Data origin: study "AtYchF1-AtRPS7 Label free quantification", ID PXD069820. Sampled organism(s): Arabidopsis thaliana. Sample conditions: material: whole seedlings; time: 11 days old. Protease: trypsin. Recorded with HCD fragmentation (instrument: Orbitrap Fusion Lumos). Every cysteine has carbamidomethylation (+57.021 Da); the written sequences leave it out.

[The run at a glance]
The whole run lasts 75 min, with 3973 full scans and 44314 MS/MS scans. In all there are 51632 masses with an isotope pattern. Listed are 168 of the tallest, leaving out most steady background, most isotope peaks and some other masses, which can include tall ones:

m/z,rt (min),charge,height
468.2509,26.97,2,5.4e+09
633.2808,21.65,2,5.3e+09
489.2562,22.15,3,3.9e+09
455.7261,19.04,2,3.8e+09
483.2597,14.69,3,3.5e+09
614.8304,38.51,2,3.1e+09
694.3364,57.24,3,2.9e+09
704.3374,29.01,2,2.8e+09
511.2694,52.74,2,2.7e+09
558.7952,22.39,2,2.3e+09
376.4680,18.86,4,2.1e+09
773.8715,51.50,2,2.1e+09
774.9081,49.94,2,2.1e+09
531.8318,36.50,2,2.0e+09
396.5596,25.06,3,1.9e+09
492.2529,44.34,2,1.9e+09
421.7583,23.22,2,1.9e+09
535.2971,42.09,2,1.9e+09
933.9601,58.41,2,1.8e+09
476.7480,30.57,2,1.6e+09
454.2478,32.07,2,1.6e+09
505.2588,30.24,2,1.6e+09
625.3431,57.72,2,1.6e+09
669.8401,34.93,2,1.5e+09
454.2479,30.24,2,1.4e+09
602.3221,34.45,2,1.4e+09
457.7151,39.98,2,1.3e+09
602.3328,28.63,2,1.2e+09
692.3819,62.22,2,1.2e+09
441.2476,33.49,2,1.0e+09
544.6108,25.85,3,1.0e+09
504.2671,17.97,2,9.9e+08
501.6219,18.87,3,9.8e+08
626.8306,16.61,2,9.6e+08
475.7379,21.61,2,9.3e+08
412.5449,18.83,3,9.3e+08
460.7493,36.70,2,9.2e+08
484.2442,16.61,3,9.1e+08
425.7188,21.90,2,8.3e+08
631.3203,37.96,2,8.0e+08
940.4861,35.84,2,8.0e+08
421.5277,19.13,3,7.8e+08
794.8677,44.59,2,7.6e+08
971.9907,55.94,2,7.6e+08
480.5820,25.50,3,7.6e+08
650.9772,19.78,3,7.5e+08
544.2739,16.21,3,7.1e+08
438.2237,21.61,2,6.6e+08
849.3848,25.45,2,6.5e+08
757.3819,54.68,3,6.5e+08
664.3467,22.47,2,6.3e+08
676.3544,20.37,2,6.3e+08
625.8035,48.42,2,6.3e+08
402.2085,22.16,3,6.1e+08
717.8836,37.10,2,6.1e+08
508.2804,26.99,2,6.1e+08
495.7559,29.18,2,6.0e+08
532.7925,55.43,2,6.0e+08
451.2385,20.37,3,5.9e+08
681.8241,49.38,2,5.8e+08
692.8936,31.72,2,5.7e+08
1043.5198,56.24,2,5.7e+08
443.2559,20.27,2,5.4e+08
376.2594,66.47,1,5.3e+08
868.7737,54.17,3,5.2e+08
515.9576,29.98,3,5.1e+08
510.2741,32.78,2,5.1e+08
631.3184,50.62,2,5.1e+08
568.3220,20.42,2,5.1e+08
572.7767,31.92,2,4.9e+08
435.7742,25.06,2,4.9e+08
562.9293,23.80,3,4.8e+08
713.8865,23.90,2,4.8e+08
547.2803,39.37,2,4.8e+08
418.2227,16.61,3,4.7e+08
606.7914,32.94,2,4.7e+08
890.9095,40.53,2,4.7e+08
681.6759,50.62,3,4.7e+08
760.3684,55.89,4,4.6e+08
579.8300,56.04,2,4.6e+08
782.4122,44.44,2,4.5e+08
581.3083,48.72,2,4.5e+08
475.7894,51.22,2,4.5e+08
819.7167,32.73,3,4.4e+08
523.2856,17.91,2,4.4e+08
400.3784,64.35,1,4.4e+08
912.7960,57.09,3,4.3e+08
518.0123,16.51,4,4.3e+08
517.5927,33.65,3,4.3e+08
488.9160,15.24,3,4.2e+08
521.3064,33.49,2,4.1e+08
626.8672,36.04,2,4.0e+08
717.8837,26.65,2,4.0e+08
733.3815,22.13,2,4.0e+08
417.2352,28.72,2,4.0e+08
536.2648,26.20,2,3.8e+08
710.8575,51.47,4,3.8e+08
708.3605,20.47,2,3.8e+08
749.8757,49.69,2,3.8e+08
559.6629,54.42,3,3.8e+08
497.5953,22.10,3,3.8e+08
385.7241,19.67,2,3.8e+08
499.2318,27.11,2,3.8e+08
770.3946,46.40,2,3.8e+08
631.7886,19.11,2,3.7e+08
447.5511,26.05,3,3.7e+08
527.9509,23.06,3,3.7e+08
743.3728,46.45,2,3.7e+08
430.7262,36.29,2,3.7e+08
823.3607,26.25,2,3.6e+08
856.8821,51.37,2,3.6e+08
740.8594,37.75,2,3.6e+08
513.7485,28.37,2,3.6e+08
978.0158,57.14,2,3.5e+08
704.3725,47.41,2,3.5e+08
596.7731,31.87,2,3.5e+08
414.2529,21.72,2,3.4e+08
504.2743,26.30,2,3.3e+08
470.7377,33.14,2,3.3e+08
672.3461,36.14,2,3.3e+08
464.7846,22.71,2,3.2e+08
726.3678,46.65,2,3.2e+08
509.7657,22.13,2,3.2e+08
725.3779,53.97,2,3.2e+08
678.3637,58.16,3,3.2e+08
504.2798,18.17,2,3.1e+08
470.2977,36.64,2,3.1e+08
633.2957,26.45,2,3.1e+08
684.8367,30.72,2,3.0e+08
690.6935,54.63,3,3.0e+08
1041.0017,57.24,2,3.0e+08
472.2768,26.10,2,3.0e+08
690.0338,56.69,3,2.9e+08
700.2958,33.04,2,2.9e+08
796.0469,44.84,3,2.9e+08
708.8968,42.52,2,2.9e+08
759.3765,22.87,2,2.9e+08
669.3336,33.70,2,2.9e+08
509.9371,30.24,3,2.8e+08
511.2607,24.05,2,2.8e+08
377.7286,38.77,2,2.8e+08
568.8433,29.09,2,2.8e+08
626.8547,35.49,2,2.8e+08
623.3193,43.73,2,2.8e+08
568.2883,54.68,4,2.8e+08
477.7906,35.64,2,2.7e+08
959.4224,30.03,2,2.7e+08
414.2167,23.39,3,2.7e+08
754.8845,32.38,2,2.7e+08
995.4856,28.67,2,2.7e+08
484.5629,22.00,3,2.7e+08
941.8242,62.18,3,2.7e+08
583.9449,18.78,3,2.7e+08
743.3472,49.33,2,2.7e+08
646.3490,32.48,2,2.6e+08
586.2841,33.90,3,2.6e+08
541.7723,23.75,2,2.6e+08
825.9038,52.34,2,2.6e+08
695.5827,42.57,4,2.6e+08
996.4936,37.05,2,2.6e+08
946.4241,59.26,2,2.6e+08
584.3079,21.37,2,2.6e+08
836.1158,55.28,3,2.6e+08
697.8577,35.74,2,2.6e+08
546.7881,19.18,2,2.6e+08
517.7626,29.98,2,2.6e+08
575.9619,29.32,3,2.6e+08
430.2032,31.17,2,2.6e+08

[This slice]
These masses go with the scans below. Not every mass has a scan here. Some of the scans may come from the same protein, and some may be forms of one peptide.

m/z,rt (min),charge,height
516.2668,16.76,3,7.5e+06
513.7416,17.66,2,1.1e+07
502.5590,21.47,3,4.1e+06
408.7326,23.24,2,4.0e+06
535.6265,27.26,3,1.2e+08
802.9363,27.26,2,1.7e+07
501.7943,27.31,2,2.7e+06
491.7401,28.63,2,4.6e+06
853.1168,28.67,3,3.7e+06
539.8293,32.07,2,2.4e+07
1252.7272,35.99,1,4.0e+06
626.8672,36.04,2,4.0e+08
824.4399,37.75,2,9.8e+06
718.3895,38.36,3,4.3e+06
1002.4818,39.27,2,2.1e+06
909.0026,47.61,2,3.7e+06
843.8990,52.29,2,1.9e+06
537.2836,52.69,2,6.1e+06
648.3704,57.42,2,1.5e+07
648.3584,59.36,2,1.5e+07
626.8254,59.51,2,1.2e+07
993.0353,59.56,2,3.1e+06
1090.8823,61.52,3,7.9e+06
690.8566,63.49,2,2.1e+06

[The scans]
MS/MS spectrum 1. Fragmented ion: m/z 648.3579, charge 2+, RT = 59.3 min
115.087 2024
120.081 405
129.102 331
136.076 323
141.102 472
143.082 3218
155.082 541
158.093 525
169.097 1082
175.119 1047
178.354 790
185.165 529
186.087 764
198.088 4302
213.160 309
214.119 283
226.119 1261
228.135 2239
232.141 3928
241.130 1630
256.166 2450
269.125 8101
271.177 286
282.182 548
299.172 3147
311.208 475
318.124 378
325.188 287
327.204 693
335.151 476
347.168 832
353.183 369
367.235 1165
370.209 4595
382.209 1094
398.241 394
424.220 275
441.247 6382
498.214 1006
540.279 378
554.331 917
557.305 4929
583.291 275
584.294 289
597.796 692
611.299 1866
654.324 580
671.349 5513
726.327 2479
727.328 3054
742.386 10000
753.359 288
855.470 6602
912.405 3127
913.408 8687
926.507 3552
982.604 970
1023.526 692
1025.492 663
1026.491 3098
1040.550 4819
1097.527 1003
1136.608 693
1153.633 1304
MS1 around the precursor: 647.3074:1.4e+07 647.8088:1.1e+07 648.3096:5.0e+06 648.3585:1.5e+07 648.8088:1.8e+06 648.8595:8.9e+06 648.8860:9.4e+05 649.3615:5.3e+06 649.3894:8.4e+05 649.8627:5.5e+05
Peak labels: 175.119 (y1 +R); 232.141 (y2 +G); 347.168 (y3 +D); 557.305 (y5 +PI); 671.349 (y6 +N); 742.386 (y7 +A); 855.470 (y8 +L); 926.507 (y9 +A); 1040.550 (y10 +N); 1153.633 (y11 +I); 143.082 (b1 +[Carbamyl]-V); 256.166 (b2 +I); 370.209 (b3 +N); 441.247 (b4 +A); 554.331 (b5 +L); 158.093 (y1-NH3); 540.279 (y5-NH3); 654.324 (y6-NH3); 1023.526 (y10-NH3); 1136.608 (y11-NH3); 353.183 (b3-NH3); 424.220 (b4-NH3); 115.087 (a1); 186.087 (int. NA); 228.135 (int. IN); 299.172 (int. INA); 325.188 (int. NPI)
Top hit: [Carbamyl]-VINALANPIDGR
Chance of being right: 0.85
Source protein: ATP synthase subunit alpha, chloroplastic (atpA, P56757)

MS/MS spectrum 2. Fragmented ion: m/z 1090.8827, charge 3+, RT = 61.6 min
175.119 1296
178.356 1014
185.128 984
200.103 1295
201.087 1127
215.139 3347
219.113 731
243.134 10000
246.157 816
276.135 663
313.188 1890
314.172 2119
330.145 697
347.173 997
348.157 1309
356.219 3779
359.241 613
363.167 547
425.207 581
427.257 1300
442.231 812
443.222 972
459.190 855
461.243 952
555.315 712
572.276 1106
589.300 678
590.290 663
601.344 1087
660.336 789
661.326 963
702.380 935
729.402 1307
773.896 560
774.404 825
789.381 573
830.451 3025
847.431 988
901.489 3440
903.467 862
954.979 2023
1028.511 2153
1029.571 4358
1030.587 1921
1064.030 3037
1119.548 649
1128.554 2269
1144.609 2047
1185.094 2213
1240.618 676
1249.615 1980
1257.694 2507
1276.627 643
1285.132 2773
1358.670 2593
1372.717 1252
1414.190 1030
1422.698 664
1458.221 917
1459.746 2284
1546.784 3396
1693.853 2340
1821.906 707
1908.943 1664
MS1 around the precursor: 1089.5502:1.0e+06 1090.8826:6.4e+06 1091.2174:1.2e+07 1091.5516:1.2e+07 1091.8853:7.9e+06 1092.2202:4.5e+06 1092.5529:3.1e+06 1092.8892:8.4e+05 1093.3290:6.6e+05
Peak labels: 175.119 (y1 +R); 246.157 (y2 +A); 359.241 (y3 +L); 601.344 (y5 +NQ); 729.402 (y6 +Q); 830.451 (y7 +T); 901.489 (y8 +A); 1257.694 (y11 +LDK); 1372.717 (y12 +D); 1459.746 (y13 +S); 1546.784 (y14 +S); 773.896 (y14 2+); 1693.853 (y15 +F); 847.431 (y15 2+); 1821.906 (y16 +Q); 1908.943 (y17 +S); 954.979 (y17 2+); 1028.511 (y18 2+ +F); 1064.030 (y19 2+ +A); 1128.554 (y20 2+ +E); 1185.094 (y21 2+ +L); 1249.615 (y22 2+ +E); 1285.132 (y23 2+ +A); 1358.670 (y24 2+ +F); 1422.698 (y25 2+ +Q); 1458.221 (y26 2+ +A); 243.134 (b2 +LE); 356.219 (b3 +L); 427.257 (b4 +A); 555.315 (b5 +Q); 702.380 (b6 +F); 1119.548 (y20-H2O 2+); 1240.618 (y22-H2O 2+); 1276.627 (y23-NH3 2+); 1414.190 (y25-NH3 2+); 215.139 (a2); 185.128 (int. LA); 200.103 (int. AQ); 201.087 (int. AE); 219.113 (int. FA); 276.135 (int. QF); 313.188 (int. LAQ); 314.172 (int. ELA); 330.145 (int. FAE-H2O); 347.173 (int. AQF); 348.157 (int. FAE); 363.167 (int. FSQ); 442.231 (int. ELAQ); 461.243 (int. FAEL); 774.404 (y14 2+ 13C)
Top hit: LELAQFAELEAFSQFSSDLDKATQNQLAR
Chance of being right: 0.99
Source protein: ATP synthase subunit alpha, chloroplastic (atpA, P56757)

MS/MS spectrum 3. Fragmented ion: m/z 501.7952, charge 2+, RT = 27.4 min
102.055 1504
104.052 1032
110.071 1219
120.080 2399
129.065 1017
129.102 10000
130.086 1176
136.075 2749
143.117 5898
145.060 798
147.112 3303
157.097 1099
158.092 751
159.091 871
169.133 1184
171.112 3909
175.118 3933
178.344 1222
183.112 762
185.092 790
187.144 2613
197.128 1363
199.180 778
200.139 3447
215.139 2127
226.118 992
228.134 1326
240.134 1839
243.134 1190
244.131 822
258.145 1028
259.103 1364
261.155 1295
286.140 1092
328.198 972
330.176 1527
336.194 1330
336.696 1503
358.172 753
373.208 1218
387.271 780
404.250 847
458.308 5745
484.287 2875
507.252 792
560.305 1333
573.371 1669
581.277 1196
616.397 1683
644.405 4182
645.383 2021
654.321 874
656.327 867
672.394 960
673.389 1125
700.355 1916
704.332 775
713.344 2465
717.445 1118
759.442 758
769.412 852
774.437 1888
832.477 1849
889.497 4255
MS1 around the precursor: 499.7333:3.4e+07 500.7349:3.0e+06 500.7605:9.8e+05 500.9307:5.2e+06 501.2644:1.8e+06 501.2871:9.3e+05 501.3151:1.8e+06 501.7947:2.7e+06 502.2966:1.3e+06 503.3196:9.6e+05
Peak labels: 147.112 (y1 +K); 404.250 (y4 +ASV); 616.397 (y6 +IV); 717.445 (y7 +T); 832.477 (y8 +D); 889.497 (y9 +G); 171.112 (b2 +LG); 286.140 (b3 +D); 129.102 (y1-H2O); 130.086 (y1-NH3); 143.117 (a2); 258.145 (a3)
Top hit: LGDTIVASVK
Chance of being right: 0.99
Source protein: Large ribosomal subunit protein uL14mz (HLP, Q93Z17)

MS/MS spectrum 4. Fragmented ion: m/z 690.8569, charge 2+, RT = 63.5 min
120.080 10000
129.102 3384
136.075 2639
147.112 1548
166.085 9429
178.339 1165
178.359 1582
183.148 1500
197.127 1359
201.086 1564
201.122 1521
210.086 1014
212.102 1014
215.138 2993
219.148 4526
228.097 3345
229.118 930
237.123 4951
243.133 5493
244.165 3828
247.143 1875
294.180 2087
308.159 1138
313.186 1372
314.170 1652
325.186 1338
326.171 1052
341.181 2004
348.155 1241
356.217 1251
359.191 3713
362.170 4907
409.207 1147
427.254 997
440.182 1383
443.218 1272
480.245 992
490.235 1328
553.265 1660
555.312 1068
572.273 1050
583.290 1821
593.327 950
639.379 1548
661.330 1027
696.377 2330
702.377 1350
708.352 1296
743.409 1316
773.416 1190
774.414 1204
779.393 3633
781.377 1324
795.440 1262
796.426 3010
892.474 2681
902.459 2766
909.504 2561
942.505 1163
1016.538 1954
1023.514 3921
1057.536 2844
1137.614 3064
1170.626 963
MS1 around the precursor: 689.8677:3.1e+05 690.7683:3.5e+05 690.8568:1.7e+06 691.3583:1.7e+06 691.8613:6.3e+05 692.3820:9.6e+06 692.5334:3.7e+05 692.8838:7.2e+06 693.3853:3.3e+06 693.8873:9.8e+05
Relative to scan 2, this peptide measures about 1889.93 Da lighter. Recurring here: that scan's b2, b3, b4, b5 and b6.
Peak labels: 166.085 (y1 +F); 237.123 (y2 +A); 243.133 (b2 +LE); 356.217 (b3 +L); 427.254 (b4 +A); 555.312 (b5 +Q); 702.377 (b6 +F); 773.416 (b7 +A); 902.459 (b8 +E); 348.155 (y3-H2O); 215.138 (a2); 313.186 (int. LAQ); 314.170 (int. ELA); 120.080 (immonium F)
Top hit: LELAQFAELEAF
Chance of being right: 0.99
Source protein: ATP synthase subunit alpha, chloroplastic (atpA, P56757)

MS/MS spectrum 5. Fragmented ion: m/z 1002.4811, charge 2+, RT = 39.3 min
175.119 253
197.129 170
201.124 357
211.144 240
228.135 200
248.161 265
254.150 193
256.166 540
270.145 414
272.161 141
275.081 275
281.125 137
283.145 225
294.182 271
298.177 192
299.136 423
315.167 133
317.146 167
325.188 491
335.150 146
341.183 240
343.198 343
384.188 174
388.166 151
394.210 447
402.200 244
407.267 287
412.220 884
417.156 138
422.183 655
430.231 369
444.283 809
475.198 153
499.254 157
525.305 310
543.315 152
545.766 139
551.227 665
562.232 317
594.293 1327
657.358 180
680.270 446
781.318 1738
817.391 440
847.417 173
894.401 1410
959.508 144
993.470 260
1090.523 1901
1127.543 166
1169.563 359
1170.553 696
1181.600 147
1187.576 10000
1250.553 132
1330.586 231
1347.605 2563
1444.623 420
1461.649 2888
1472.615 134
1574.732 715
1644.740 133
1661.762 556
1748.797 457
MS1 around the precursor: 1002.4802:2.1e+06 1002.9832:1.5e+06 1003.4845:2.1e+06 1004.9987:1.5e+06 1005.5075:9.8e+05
Peak labels: 175.119 (y1 +R); 335.150 (y2 +C); 422.183 (y3 +S); 551.227 (y4 +E); 680.270 (y5 +E); 781.318 (y6 +T); 894.401 (y7 +I); 993.470 (y8 +V); 1090.523 (y9 +P); 545.766 (y9 2+); 1187.576 (y10 +P); 594.293 (y10 2+); 1347.605 (y11 +C); 1461.649 (y12 +N); 1574.732 (y13 +L); 1661.762 (y14 +S); 1748.797 (y15 +S); 256.166 (b3 +AAI); 343.198 (b4 +S); 430.231 (b5 +S); 543.315 (b6 +L); 657.358 (b7 +N); 817.391 (b8 +C); 1169.563 (y10-H2O); 1170.553 (y10-NH3); 1330.586 (y11-NH3); 1444.623 (y12-NH3); 1644.740 (y14-NH3); 325.188 (b4-H2O); 412.220 (b5-H2O); 525.305 (b6-H2O); 197.129 (int. PV); 201.124 (int. IS); 228.135 (int. LN); 254.150 (int. AIS-H2O); 272.161 (int. AIS); 275.081 (int. NC); 294.182 (int. PPV); 315.167 (int. SLN); 388.166 (int. LNC); 402.200 (int. SSLN); 407.267 (int. PPVI); 475.198 (int. SLNC)
Top hit: AAISSLNCPPVITEESCR
Chance of being right: 0.99
Source protein: Phosphoglycerate mutase-like protein 1 (At5g64460, Q9FGF0)

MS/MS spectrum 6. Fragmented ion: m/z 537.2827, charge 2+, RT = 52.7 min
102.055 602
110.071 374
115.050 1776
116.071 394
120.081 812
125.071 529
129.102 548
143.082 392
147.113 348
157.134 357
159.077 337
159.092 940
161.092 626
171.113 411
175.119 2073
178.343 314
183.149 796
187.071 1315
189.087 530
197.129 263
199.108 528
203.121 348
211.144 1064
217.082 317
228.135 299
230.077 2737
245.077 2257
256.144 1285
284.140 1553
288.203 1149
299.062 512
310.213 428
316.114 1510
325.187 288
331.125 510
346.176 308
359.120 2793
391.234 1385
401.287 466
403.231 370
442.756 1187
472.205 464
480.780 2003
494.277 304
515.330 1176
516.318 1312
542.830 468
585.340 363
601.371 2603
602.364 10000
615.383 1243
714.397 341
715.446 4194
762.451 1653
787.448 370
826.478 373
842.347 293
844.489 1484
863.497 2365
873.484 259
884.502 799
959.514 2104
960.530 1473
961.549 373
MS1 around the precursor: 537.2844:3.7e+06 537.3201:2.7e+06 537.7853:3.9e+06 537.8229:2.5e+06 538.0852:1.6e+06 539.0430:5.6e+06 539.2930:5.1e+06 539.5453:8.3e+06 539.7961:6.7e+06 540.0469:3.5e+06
Peak labels: 175.119 (y1 +R); 288.203 (y2 +I); 401.287 (y3 +I); 515.330 (y4 +N); 602.364 (y5 +S); 715.446 (y6 +I); 844.489 (y7 +E); 959.514 (y8 +D); 115.050 (b1 +[Carbamyl]-A); 230.077 (b2 +D); 359.120 (b3 +E); 472.205 (b4 +I); 585.340 (y5-NH3); 826.478 (y7-H2O); 331.125 (a3); 217.082 (int. DE-CO); 228.135 (int. NI); 245.077 (int. DE); 102.055 (immonium E)
Top hit: [Carbamyl]-ADEISNIIR
Chance of being right: 0.85
Source protein: ATP synthase subunit alpha, chloroplastic (atpA, P56757)

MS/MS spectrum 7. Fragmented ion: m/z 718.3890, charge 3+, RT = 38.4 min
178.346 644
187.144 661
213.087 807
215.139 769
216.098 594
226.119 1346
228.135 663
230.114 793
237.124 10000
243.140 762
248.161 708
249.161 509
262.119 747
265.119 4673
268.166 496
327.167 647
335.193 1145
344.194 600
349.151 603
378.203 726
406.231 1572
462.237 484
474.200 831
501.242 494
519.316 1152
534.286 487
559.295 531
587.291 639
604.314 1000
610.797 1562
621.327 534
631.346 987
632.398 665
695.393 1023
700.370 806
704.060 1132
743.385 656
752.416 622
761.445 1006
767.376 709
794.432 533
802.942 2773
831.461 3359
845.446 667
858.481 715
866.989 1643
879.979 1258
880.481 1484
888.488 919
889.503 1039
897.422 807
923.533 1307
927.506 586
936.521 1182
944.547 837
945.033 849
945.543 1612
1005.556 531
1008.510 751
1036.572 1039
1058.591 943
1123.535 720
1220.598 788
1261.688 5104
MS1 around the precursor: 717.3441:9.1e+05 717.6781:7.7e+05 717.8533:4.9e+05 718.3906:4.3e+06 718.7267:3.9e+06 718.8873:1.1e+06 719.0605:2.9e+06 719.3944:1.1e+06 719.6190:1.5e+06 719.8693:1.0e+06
Peak labels: 248.161 (y2 +TK); 335.193 (y3 +S); 406.231 (y4 +A); 519.316 (y5 +I); 632.398 (y6 +I); 761.445 (y7 +E); 889.503 (y8 +Q); 1036.572 (y9 +F); 1261.688 (y11 +PQ); 631.346 (y11 2+); 695.393 (y12 2+ +K); 752.416 (y13 2+ +N); 802.942 (y14 2+ +T); 888.488 (y15 2+ +K[Carbamyl]); 945.033 (y16 2+ +L); 265.119 (b2 +TY); 378.203 (b3 +L); 794.432 (y14-NH3 2+); 879.979 (y15-NH3 2+); 936.521 (y16-NH3 2+); 237.124 (a2); 216.098 (int. TN); 226.119 (int. PQ); 344.194 (int. TNK); 880.481 (y15-NH3 2+ 13C); 945.543 (y16 2+ 13C)
Top hit: TYLK[Carbamyl]TNKPQFQEIIASTK
Chance of being right: 0.90
Source protein: ATP synthase subunit alpha, chloroplastic (atpA, P56757)

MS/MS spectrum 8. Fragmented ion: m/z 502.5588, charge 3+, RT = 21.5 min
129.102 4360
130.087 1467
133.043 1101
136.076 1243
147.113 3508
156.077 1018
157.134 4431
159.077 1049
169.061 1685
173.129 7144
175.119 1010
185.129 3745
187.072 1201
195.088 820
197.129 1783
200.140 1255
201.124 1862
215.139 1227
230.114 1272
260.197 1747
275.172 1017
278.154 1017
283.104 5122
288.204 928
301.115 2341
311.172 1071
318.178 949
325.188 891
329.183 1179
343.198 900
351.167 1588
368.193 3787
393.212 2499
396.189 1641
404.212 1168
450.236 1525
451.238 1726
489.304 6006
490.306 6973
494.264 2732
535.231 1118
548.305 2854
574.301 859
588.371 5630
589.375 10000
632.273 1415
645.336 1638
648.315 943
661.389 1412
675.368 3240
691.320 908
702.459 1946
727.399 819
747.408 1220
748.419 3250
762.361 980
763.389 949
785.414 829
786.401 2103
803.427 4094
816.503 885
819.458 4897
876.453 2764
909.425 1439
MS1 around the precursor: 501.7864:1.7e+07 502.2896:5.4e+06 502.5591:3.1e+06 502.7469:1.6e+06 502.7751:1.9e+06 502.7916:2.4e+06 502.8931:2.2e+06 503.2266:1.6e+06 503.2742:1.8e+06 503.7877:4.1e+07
Peak labels: 175.119 (y1 +R); 288.204 (y2 +L); 691.320 (y5 +NCE); 762.361 (y6 +A); 909.425 (y7 +F); 632.273 (y10 2+ +CGH); 215.139 (a2); 133.043 (immonium C(cam))
Top hit: EICGHFANCELR
Chance of being right: 0.90
Source protein: Phosphoglycerate mutase-like protein 1 (At5g64460, Q9FGF0)

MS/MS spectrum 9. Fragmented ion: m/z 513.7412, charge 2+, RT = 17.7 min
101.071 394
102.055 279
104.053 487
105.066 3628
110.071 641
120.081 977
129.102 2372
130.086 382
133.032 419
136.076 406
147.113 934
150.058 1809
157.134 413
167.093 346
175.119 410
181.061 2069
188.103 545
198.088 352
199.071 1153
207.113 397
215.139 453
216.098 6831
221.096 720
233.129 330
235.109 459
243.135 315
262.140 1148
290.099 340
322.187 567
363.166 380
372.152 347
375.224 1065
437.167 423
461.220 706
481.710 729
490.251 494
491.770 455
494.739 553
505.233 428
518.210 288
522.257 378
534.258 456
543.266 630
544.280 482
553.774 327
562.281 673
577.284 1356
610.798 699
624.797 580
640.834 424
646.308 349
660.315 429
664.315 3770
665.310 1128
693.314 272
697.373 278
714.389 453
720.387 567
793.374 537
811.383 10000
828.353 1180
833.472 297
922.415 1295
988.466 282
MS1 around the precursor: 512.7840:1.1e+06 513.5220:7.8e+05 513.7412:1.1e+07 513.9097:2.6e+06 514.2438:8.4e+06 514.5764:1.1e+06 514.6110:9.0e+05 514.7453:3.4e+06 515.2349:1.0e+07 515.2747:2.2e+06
Peak labels: 147.113 (y1 +K); 262.140 (y2 +D); 375.224 (y3 +L); 490.251 (y4 +D); 577.284 (y5 +S); 664.315 (y6 +S); 811.383 (y7 +F); 216.098 (b2 +SQ); 363.166 (b3 +F); 129.102 (y1-H2O); 130.086 (y1-NH3); 646.308 (y6-H2O); 793.374 (y7-H2O); 922.415 (y8-NH3); 461.220 (y8-H2O 2+); 198.088 (b2-H2O); 199.071 (b2-NH3); 188.103 (a2); 505.233 (precursor-NH3 2+); 207.113 (int. FS-CO); 235.109 (int. FS); 290.099 (int. SSD); 437.167 (int. FSSD); 101.071 (immonium Q); 120.081 (immonium F)
Top hit: SQFSSDLDK
Chance of being right: 0.99
Source protein: ATP synthase subunit alpha, chloroplastic (atpA, P56757)

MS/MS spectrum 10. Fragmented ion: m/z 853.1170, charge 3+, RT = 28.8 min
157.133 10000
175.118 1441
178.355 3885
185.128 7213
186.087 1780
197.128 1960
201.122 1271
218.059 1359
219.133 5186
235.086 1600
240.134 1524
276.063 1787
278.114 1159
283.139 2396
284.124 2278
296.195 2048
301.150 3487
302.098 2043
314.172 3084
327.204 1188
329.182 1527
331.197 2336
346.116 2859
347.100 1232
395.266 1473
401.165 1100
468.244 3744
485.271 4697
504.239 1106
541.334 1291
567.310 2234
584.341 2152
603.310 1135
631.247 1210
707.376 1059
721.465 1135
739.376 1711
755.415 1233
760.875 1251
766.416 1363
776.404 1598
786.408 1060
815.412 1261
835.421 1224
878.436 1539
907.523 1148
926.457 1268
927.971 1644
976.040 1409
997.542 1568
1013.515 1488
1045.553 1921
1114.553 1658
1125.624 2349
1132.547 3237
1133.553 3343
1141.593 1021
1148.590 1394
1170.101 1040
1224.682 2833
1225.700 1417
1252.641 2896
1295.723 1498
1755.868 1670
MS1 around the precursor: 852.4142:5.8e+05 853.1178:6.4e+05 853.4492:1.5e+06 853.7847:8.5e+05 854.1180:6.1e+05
Peak labels: none
Top hit: no peptide assigned

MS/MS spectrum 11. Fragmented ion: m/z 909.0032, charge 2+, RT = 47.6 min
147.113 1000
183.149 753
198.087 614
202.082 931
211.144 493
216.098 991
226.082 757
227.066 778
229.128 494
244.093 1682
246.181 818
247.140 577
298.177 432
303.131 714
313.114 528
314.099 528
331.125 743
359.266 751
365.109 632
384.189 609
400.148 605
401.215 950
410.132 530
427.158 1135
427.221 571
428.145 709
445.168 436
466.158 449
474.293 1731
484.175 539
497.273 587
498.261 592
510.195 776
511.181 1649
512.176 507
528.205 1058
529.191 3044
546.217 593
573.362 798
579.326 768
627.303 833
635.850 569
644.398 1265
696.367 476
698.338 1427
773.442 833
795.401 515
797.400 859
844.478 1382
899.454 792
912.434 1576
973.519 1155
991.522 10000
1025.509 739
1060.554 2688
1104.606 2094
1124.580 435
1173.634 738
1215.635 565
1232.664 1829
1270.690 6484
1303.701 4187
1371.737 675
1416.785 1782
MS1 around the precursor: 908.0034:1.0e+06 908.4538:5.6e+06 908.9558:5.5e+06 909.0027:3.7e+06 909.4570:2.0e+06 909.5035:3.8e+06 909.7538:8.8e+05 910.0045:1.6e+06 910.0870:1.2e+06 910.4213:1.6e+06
Peak labels: 579.326 (y5); 795.401 (y7 +SE); 991.522 (y9 +PV); 1104.606 (y10 +I); 1232.664 (y11 +Q); 1303.701 (y12 +A); 1416.785 (y13 +I); 216.098 (b2 +[Carbamyl]-AT); 401.215 (b4 +GK); 973.519 (y9-H2O); 1215.635 (y11-NH3); 198.087 (b2-H2O); 384.189 (b4-NH3); 497.273 (b5-NH3); 696.367 (b7-NH3)
Top hit: [Carbamyl]-ATGKIAQIPVSEAYLGR
Chance of being right: 0.75
Runners-up: ATGK[Carbamyl]IAQIPVSEAYLGR, 0.10
Source protein: ATP synthase subunit alpha, chloroplastic (atpA, P56757)

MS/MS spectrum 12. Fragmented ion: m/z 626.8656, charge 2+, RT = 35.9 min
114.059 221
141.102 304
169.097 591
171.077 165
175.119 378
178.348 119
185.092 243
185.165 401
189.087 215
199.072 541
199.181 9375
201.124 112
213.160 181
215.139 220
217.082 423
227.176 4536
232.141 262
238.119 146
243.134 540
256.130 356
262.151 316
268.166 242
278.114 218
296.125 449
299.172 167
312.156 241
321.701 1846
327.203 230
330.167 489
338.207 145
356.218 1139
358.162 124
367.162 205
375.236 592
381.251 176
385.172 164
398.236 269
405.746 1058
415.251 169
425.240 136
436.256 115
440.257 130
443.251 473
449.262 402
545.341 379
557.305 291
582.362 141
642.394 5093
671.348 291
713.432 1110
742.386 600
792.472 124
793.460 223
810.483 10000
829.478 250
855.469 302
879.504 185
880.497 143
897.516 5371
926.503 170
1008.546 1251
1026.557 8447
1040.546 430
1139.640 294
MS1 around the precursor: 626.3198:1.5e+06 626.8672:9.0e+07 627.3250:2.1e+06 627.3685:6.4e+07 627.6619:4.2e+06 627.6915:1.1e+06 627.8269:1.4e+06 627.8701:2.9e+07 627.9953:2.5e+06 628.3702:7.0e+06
Peak labels: 175.119 (y1 +R); 262.151 (y2 +S); 375.236 (y3 +I); 545.341 (y5 +GI); 642.394 (y6 +P); 321.701 (y6 2+); 713.432 (y7 +A); 810.483 (y8 +P); 405.746 (y8 2+); 897.516 (y9 +S); 449.262 (y9 2+); 1026.557 (y10 +E); 1139.640 (y11 +I); 227.176 (b2 +LI); 356.218 (b3 +E); 443.251 (b4 +S); 792.472 (y8-H2O); 793.460 (y8-NH3); 879.504 (y9-H2O); 880.497 (y9-NH3); 440.257 (y9-H2O 2+); 1008.546 (y10-H2O); 338.207 (b3-H2O); 425.240 (b4-H2O); 199.181 (a2); 141.102 (int. PA-CO); 169.097 (int. PA); 185.092 (int. SP); 189.087 (int. ES-CO); 199.072 (int. ES-H2O); 201.124 (int. IS); 215.139 (int. IE-CO); 217.082 (int. ES); 238.119 (int. SPA-H2O); 243.134 (int. IE); 256.130 (int. SPA); 268.166 (int. PGI); 312.156 (int. IES-H2O); 330.167 (int. IES); 381.251 (int. PGII); 385.172 (int. ESPA); 436.256 (int. PAPGI)
Top hit: LIESPAPGIISR
Chance of being right: 0.99
Source protein: ATP synthase subunit alpha, chloroplastic (atpA, P56757)
Probable second peptide in the scan: VINALANPIDGR, 2+, precursor 626.85. Ions: 213.160 (b2); 232.141 (y2); 327.203 (b3); 557.305 (y5); 582.362 (b6); 671.348 (y6); 742.386 (y7); 855.469 (y8); 926.503 (y9); 1040.546 (y10)

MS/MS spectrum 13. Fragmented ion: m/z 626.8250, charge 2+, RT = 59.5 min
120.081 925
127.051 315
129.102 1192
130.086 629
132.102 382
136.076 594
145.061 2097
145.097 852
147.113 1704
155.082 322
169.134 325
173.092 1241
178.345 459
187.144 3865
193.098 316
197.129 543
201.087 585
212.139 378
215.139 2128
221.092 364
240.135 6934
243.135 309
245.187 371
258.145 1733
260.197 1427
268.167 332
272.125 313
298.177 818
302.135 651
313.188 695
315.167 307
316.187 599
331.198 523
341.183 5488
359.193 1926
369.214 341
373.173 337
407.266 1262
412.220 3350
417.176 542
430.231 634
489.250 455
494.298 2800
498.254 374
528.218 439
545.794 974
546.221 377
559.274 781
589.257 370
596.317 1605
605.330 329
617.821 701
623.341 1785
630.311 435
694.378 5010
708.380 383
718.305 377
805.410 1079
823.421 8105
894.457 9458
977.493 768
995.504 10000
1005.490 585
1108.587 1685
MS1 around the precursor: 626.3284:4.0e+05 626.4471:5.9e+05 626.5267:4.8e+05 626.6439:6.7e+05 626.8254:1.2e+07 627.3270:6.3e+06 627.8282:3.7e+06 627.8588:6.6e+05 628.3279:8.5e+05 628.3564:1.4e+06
Peak labels: 147.113 (y1 +K); 260.197 (y2 +L); 407.266 (y3 +F); 494.298 (y4 +S); 623.341 (y5 +E); 694.378 (y6 +A); 823.421 (y7 +E); 894.457 (y8 +A); 995.504 (y9 +T); 498.254 (y9 2+); 1108.587 (y10 +L); 145.061 (b1 +[Carbamyl]-T); 258.145 (b2 +L); 359.193 (b3 +T); 430.231 (b4 +A); 559.274 (b5 +E); 630.311 (b6 +A); 129.102 (y1-H2O); 130.086 (y1-NH3); 605.330 (y5-H2O); 805.410 (y7-H2O); 977.493 (y9-H2O); 489.250 (y9-H2O 2+); 545.794 (y10-H2O 2+); 240.135 (b2-H2O); 341.183 (b3-H2O); 331.198 (a3); 617.821 (precursor-H2O 2+); 145.097 (int. TA-CO); 155.082 (int. TA-H2O); 173.092 (int. TA); 187.144 (int. LT-CO); 197.129 (int. LT-H2O); 201.087 (int. AE); 215.139 (int. LT); 272.125 (int. AEA); 302.135 (int. TAE); 373.173 (int. TAEA); 120.081 (immonium F)
Top hit: [Carbamyl]-TLTAEAESFLK
Chance of being right: 0.90
Source protein: ATP synthase subunit alpha, chloroplastic (atpA, P56757)

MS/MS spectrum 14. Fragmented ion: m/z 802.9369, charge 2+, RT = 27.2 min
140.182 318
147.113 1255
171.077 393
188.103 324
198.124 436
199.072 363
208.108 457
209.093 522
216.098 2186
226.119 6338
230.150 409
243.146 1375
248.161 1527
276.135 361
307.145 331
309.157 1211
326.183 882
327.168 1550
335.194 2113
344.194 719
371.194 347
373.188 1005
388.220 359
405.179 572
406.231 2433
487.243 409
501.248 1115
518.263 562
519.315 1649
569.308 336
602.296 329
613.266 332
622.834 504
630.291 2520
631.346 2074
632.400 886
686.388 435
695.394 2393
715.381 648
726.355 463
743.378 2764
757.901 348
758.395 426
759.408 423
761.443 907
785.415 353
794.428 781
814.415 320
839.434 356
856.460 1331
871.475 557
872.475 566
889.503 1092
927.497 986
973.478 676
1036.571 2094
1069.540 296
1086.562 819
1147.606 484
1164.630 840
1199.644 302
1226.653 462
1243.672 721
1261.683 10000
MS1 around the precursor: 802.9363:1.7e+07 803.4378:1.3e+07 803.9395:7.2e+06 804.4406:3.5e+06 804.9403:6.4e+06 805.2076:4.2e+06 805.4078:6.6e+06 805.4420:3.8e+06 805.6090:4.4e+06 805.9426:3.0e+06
Relative to scan 7, the neutral mass is about 548.29 Da lighter. The peaks in common include that scan's y5, y6, y7, y8, y9, y11, y11 2+ and y12 2+.
Peak labels: 147.113 (y1 +K); 248.161 (y2 +T); 335.194 (y3 +S); 406.231 (y4 +A); 519.315 (y5 +I); 632.400 (y6 +I); 761.443 (y7 +E); 889.503 (y8 +Q); 1036.571 (y9 +F); 1164.630 (y10 +Q); 1261.683 (y11 +P); 631.346 (y11 2+); 695.394 (y12 2+ +K); 216.098 (b2 +TN); 344.194 (b3 +K); 569.308 (b5 +PQ); 973.478 (b8 +FQE); 487.243 (b8 2+); 1086.562 (b9 +I); 1199.644 (b10 +I); 230.150 (y2-H2O); 388.220 (y4-H2O); 872.475 (y8-NH3); 1147.606 (y10-NH3); 1243.672 (y11-H2O); 622.834 (y11-NH3 2+); 686.388 (y12-H2O 2+); 199.072 (b2-NH3); 326.183 (b3-H2O); 327.168 (b3-NH3); 1069.540 (b9-NH3); 188.103 (a2); 794.428 (precursor-NH3 2+); 198.124 (int. PQ-CO); 226.119 (int. PQ); 243.146 (int. NK); 276.135 (int. QF); 371.194 (int. QEI); 373.188 (int. PQF); 405.179 (int. FQE); 501.248 (int. PQFQ); 518.263 (int. FQEI); 630.291 (int. PQFQE); 743.378 (int. PQFQEI)
Top hit: TNKPQFQEIIASTK
Chance of being right: 0.99
Source protein: ATP synthase subunit alpha, chloroplastic (atpA, P56757)

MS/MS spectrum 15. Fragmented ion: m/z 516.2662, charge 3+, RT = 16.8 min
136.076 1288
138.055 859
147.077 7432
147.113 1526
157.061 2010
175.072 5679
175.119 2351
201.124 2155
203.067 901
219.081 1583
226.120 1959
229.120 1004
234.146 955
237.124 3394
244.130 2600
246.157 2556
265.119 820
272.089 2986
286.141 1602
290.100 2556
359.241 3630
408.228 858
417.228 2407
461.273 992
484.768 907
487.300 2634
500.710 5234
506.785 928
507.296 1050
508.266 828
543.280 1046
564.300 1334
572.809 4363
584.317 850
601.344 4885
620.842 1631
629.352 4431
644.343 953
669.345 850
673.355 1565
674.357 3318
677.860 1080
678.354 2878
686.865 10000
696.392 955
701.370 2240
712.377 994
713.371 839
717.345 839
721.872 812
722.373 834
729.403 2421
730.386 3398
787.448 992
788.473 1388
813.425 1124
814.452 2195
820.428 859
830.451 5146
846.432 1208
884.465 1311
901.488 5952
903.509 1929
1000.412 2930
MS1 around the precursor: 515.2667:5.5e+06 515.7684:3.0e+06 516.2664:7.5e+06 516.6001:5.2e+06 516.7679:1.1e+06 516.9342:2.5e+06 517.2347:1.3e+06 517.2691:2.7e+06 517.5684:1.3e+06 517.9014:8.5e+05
Compared with scan 2, this peptide measures about 1723.85 Da lighter. The peaks in common include scan 2's y1, y2, y3, y5, y6, y7 and y8.
Peak labels: 175.119 (y1 +R); 246.157 (y2 +A); 359.241 (y3 +L); 487.300 (y4 +Q); 601.344 (y5 +N); 729.403 (y6 +Q); 830.451 (y7 +T); 901.488 (y8 +A); 572.809 (y10 2+ +DK); 629.352 (y11 2+ +L); 686.865 (y12 2+ +D); 730.386 (y13 2+ +S); 175.072 (b2 +SS); 290.100 (b3 +D); 717.345 (b7); 584.317 (y5-NH3); 712.377 (y6-NH3); 813.425 (y7-NH3); 884.465 (y8-NH3); 506.785 (y9-NH3 2+); 564.300 (y10-NH3 2+); 620.842 (y11-NH3 2+); 677.860 (y12-H2O 2+); 678.354 (y12-NH3 2+); 721.872 (y13-NH3 2+); 157.061 (b2-H2O); 272.089 (b3-H2O); 147.077 (a2); 201.124 (int. DL-CO); 203.067 (int. SD); 229.120 (int. DL); 244.130 (int. DK); 722.373 (y13-NH3 2+ 13C)
Top hit: SSDLDKATQNQLAR
Chance of being right: 0.99
Source protein: ATP synthase subunit alpha, chloroplastic (atpA, P56757)

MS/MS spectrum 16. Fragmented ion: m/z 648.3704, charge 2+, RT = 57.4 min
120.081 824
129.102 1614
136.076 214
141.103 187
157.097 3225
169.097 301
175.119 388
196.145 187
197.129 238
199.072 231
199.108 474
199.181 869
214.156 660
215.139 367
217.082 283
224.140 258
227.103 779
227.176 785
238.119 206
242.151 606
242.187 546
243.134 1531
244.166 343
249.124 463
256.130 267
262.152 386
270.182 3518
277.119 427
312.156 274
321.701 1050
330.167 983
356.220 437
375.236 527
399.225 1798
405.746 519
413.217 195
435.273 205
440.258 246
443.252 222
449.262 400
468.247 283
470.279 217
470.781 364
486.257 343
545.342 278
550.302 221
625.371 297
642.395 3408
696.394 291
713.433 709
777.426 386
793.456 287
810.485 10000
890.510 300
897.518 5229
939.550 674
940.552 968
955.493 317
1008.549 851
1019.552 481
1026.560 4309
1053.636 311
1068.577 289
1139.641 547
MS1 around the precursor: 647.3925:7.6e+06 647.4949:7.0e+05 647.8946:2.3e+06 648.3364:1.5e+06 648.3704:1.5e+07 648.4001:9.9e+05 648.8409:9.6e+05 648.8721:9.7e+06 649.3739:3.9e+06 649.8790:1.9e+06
Compared with scan 12, this peptide measures about 43.01 Da heavier. Recurring here: that scan's y6 2+, y7, y8, y8 2+, y9, y9 2+, y10 and y11. Moved by the same mass: that scan's b2 to 270.182, b3 to 399.225, b4 to 486.257.
Peak labels: 175.119 (y1 +R); 262.152 (y2 +S); 375.236 (y3 +I); 545.342 (y5 +GI); 642.395 (y6 +P); 321.701 (y6 2+); 713.433 (y7 +A); 810.485 (y8 +P); 405.746 (y8 2+); 897.518 (y9 +S); 449.262 (y9 2+); 1026.560 (y10 +E); 1139.641 (y11 +I); 157.097 (b1 +[Carbamyl]-L); 270.182 (b2 +I); 399.225 (b3 +E); 486.257 (b4 +S); 625.371 (y6-NH3); 793.456 (y8-NH3); 440.258 (y9-H2O 2+); 1008.549 (y10-H2O); 468.247 (b4-H2O); 129.102 (a1); 242.187 (a2); 141.103 (int. PA-CO); 169.097 (int. PA); 199.072 (int. ES-H2O); 199.181 (int. II-CO); 215.139 (int. IE-CO); 217.082 (int. ES); 227.176 (int. II); 238.119 (int. SPA-H2O); 243.134 (int. IE); 256.130 (int. SPA); 312.156 (int. IES-H2O); 330.167 (int. IES)
Top hit: [Carbamyl]-LIESPAPGIISR
Chance of being right: 0.85
Source protein: ATP synthase subunit alpha, chloroplastic (atpA, P56757)

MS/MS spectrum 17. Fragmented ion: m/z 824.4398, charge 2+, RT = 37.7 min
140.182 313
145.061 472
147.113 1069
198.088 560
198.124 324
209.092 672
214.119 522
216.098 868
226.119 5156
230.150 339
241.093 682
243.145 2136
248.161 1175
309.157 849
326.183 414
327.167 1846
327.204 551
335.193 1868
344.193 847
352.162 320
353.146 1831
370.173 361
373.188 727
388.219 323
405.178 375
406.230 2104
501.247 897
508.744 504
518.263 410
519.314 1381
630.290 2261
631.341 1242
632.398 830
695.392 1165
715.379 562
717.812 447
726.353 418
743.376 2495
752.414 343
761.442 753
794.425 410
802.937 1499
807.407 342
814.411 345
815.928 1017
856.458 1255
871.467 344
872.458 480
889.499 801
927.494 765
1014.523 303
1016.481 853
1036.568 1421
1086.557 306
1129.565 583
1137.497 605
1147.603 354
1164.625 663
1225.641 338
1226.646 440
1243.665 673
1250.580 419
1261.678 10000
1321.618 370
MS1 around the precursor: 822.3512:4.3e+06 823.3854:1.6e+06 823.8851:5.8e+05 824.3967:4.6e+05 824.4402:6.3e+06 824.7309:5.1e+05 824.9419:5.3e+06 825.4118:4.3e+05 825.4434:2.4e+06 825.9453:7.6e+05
Compared with scan 14, this peptide measures about 43.01 Da heavier. Recurring here: that scan's y6, y7, y8, y9, y10, y11, y11 2+ and y12 2+. Shifted by that mass, divided by the ion's charge: scan 14's b8 to 1016.481, b8 2+ to 508.744, b9 to 1129.565.
Peak labels: 147.113 (y1 +K); 248.161 (y2 +T); 335.193 (y3 +S); 406.230 (y4 +A); 519.314 (y5 +I); 632.398 (y6 +I); 761.442 (y7 +E); 889.499 (y8 +Q); 1036.568 (y9 +F); 1164.625 (y10 +Q); 1261.678 (y11 +P); 631.341 (y11 2+); 695.392 (y12 2+ +K); 752.414 (y13 2+ +N); 145.061 (b1 +[Carbamyl]-T); 1016.481 (b8); 508.744 (b8 2+); 1129.565 (b9 +I); 230.150 (y2-H2O); 388.219 (y4-H2O); 1147.603 (y10-NH3); 1243.665 (y11-H2O); 241.093 (b2-H2O); 370.173 (b3-NH3); 815.928 (precursor-NH3 2+); 198.124 (int. PQ-CO); 226.119 (int. PQ); 243.145 (int. NK); 373.188 (int. PQF); 405.178 (int. FQE); 501.247 (int. PQFQ); 518.263 (int. FQEI); 630.290 (int. PQFQE); 743.376 (int. PQFQEI)
Top hit: [Carbamyl]-TNKPQFQEIIASTK
Chance of being right: 0.85
Source protein: ATP synthase subunit alpha, chloroplastic (atpA, P56757)

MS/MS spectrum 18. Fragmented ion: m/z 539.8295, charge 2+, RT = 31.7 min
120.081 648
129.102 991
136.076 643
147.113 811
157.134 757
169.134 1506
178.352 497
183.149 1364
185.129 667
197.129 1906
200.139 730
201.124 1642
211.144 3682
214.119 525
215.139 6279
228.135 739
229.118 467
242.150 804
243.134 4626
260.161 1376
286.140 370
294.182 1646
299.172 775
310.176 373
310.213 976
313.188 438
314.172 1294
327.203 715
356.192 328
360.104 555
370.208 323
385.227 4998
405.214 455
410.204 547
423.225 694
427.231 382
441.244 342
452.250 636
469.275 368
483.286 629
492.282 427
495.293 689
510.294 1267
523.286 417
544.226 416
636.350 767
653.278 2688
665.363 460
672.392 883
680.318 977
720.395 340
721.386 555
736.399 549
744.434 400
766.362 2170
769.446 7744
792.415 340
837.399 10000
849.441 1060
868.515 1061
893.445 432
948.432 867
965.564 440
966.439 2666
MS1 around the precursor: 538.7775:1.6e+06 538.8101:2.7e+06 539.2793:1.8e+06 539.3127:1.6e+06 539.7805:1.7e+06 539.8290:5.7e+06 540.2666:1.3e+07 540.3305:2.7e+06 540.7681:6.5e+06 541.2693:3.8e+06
Peak labels: 147.113 (y1 +K); 294.182 (y2 +F); 672.392 (b7); 129.102 (y1-H2O); 120.081 (immonium F)
Top hit: AAITLTTLFK
Chance of being right: 0.30
Source protein: hypothetical protein (AT9943_LOCUS19922, A0A7G2FGR7), if the peptide is right
Probable second peptide in the scan: LEAIDDEFK, 2+, precursor 540.27. Ions: 243.134 (b2); 314.172 (b3); 423.225 (y3); 653.278 (y5); 766.362 (y6); 837.399 (y7); 966.439 (y8)

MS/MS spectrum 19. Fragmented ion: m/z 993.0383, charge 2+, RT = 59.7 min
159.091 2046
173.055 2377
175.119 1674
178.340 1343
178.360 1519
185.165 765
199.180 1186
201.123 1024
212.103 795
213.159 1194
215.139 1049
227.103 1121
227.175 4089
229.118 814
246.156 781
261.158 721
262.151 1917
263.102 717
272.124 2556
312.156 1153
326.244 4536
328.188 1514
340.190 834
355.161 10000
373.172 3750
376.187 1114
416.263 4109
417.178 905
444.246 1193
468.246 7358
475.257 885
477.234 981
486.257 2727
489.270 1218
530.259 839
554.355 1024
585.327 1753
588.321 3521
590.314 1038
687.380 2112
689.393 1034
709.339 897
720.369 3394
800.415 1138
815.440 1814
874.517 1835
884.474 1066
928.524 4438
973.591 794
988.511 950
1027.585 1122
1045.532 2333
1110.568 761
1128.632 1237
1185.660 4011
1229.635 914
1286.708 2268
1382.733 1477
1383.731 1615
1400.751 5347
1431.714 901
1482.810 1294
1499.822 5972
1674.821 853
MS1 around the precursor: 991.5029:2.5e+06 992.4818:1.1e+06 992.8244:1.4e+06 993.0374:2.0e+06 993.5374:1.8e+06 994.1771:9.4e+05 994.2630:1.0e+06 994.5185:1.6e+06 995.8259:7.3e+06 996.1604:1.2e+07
Peak labels: 175.119 (y1 +R); 246.156 (y2 +A); 416.263 (y4 +GI); 687.380 (y7 +VGD); 815.440 (y8 +Q); 928.524 (y9 +L); 1027.585 (y10 +V); 1128.632 (y11 +T); 1185.660 (y12 +G); 1286.708 (y13 +T); 1400.751 (y14 +N); 1499.822 (y15 +V); 173.055 (b1 +[Carbamyl]-E); 272.124 (b2 +V); 373.172 (b3 +T); 486.257 (b4 +I); 585.327 (b5 +V); 800.415 (b7 +NT); 1382.733 (y14-H2O); 1383.731 (y14-NH3); 355.161 (b3-H2O); 468.246 (b4-H2O); 185.165 (int. IV-CO); 201.123 (int. VT); 213.159 (int. IV); 215.139 (int. TI)
Top hit: [Carbamyl]-EVTIVNTGTVLQVGDGIAR
Chance of being right: 0.90
Source protein: ATP synthase subunit alpha, chloroplastic (atpA, P56757)

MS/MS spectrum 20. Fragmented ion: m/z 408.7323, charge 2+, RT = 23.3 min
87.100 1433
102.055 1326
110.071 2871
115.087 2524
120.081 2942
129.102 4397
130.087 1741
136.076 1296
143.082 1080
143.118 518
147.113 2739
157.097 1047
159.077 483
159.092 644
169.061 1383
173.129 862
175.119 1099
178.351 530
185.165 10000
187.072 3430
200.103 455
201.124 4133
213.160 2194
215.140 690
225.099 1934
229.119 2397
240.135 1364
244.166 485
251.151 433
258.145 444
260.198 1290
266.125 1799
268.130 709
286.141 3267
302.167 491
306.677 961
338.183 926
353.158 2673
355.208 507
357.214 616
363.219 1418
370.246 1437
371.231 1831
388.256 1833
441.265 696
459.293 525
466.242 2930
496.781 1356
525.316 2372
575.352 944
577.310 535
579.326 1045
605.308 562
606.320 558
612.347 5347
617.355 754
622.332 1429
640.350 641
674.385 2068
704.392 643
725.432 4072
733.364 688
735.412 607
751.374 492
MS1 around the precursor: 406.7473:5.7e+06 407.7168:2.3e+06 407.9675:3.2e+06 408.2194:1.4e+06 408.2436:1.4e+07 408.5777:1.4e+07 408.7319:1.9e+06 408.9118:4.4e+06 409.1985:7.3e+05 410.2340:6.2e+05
Peak labels: 147.113 (y1 +K); 260.198 (y2 +I); 388.256 (y3 +Q); 459.293 (y4 +A); 674.385 (y7 +GSA); 143.082 (b1 +[Carbamyl]-V); 200.103 (b2 +G); 129.102 (y1-H2O); 130.087 (y1-NH3); 370.246 (y3-H2O); 371.231 (y3-NH3); 115.087 (a1)
Top hit: [Carbamyl]-VGSAAQIK
Chance of being right: 0.65
Runners-up: [Carbamyl]-VGSAAQLK, 0.20
Source protein: ATP synthase subunit alpha, chloroplastic (atpA, P56757)

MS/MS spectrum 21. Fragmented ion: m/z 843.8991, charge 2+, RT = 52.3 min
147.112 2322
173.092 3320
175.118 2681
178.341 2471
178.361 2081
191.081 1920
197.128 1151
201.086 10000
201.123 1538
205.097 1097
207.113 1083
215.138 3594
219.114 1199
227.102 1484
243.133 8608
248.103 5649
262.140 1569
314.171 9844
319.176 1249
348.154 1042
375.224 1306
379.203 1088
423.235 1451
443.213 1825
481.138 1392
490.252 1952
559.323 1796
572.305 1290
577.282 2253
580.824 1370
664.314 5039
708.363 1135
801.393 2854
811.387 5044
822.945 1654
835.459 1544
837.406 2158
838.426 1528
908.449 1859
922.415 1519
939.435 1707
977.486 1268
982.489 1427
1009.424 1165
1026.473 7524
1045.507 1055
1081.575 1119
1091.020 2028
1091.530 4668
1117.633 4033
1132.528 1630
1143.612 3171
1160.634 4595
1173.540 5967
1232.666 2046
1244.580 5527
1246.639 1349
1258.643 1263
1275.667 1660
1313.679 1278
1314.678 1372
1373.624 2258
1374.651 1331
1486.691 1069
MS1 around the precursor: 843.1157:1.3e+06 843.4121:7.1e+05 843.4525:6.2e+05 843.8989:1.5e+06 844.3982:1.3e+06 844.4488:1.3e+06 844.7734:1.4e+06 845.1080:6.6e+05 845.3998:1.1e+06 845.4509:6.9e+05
Relative to scan 9, this peptide measures about 660.32 Da heavier. The peaks in common include scan 9's y1, y2, y3, y4, y5, y6 and y7.
Peak labels: 147.112 (y1 +K); 262.140 (y2 +D); 375.224 (y3 +L); 490.252 (y4 +D); 577.282 (y5 +S); 664.314 (y6 +S); 811.387 (y7 +F); 939.435 (y8 +Q); 1026.473 (y9 +S); 1173.540 (y10 +F); 1244.580 (y11 +A); 1373.624 (y12 +E); 1486.691 (y13 +L); 201.086 (b2 +AE); 314.171 (b3 +L); 443.213 (b4 +E); 922.415 (y8-NH3); 173.092 (a2); 215.138 (int. EL-CO); 219.114 (int. AF); 243.133 (int. EL); 348.154 (int. EAF)
Top hit: AELEAFSQFSSDLDK
Chance of being right: 0.99
Source protein: ATP synthase subunit alpha, chloroplastic (atpA, P56757)

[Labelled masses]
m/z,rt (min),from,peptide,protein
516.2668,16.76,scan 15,SSDLDKATQNQLAR,atpA
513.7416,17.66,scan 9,SQFSSDLDK,atpA
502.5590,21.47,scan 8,EICGHFANCELR,At5g64460
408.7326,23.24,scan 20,[Carbamyl]-VGSAAQIK (I or L uncertain),atpA
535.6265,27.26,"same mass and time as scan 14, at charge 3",TNKPQFQEIIASTK,atpA
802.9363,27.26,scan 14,TNKPQFQEIIASTK,atpA
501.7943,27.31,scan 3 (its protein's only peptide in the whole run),LGDTIVASVK,HLP (rests on one peptide)
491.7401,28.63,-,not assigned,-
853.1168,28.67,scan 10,not assigned,-
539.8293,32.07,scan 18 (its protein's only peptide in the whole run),AAITLTTLFK (only a guess),"hypothetical protein (A0A7G2FGR7), if the peptide is right (rests on one peptide)"
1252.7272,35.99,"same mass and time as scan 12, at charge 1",LIESPAPGIISR,atpA
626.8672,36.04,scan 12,LIESPAPGIISR,atpA
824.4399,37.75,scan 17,[Carbamyl]-TNKPQFQEIIASTK,atpA
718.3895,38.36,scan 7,TYLK[Carbamyl]TNKPQFQEIIASTK,atpA
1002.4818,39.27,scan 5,AAISSLNCPPVITEESCR,At5g64460
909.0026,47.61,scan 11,[Carbamyl]-ATGKIAQIPVSEAYLGR (site uncertain),atpA
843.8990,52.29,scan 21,AELEAFSQFSSDLDK,atpA
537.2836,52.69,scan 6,[Carbamyl]-ADEISNIIR,atpA
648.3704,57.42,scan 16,[Carbamyl]-LIESPAPGIISR,atpA
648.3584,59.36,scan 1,[Carbamyl]-VINALANPIDGR,atpA
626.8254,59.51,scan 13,[Carbamyl]-TLTAEAESFLK,atpA
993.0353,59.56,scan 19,[Carbamyl]-EVTIVNTGTVLQVGDGIAR,atpA
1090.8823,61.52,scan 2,LELAQFAELEAFSQFSSDLDKATQNQLAR,atpA
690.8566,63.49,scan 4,LELAQFAELEAF,atpA

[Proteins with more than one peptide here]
- Scans 1, 2, 4, 6, 7, 9, 11, 12, 13, 14, 15, 16, 17, 19, 20 and 21: 14 peptides of ATP synthase subunit alpha, chloroplastic (atpA, P56757). These scans cover residues 6-14, 23-41, 91-119, 129-140, 367-374, 385-413 and 463-491 of its 507 residues.
- Scans 5 and 8: 2 peptides of Phosphoglycerate mutase-like protein 1 (At5g64460, Q9FGF0). These scans cover residues 117-134 and 228-239 of its 282 residues.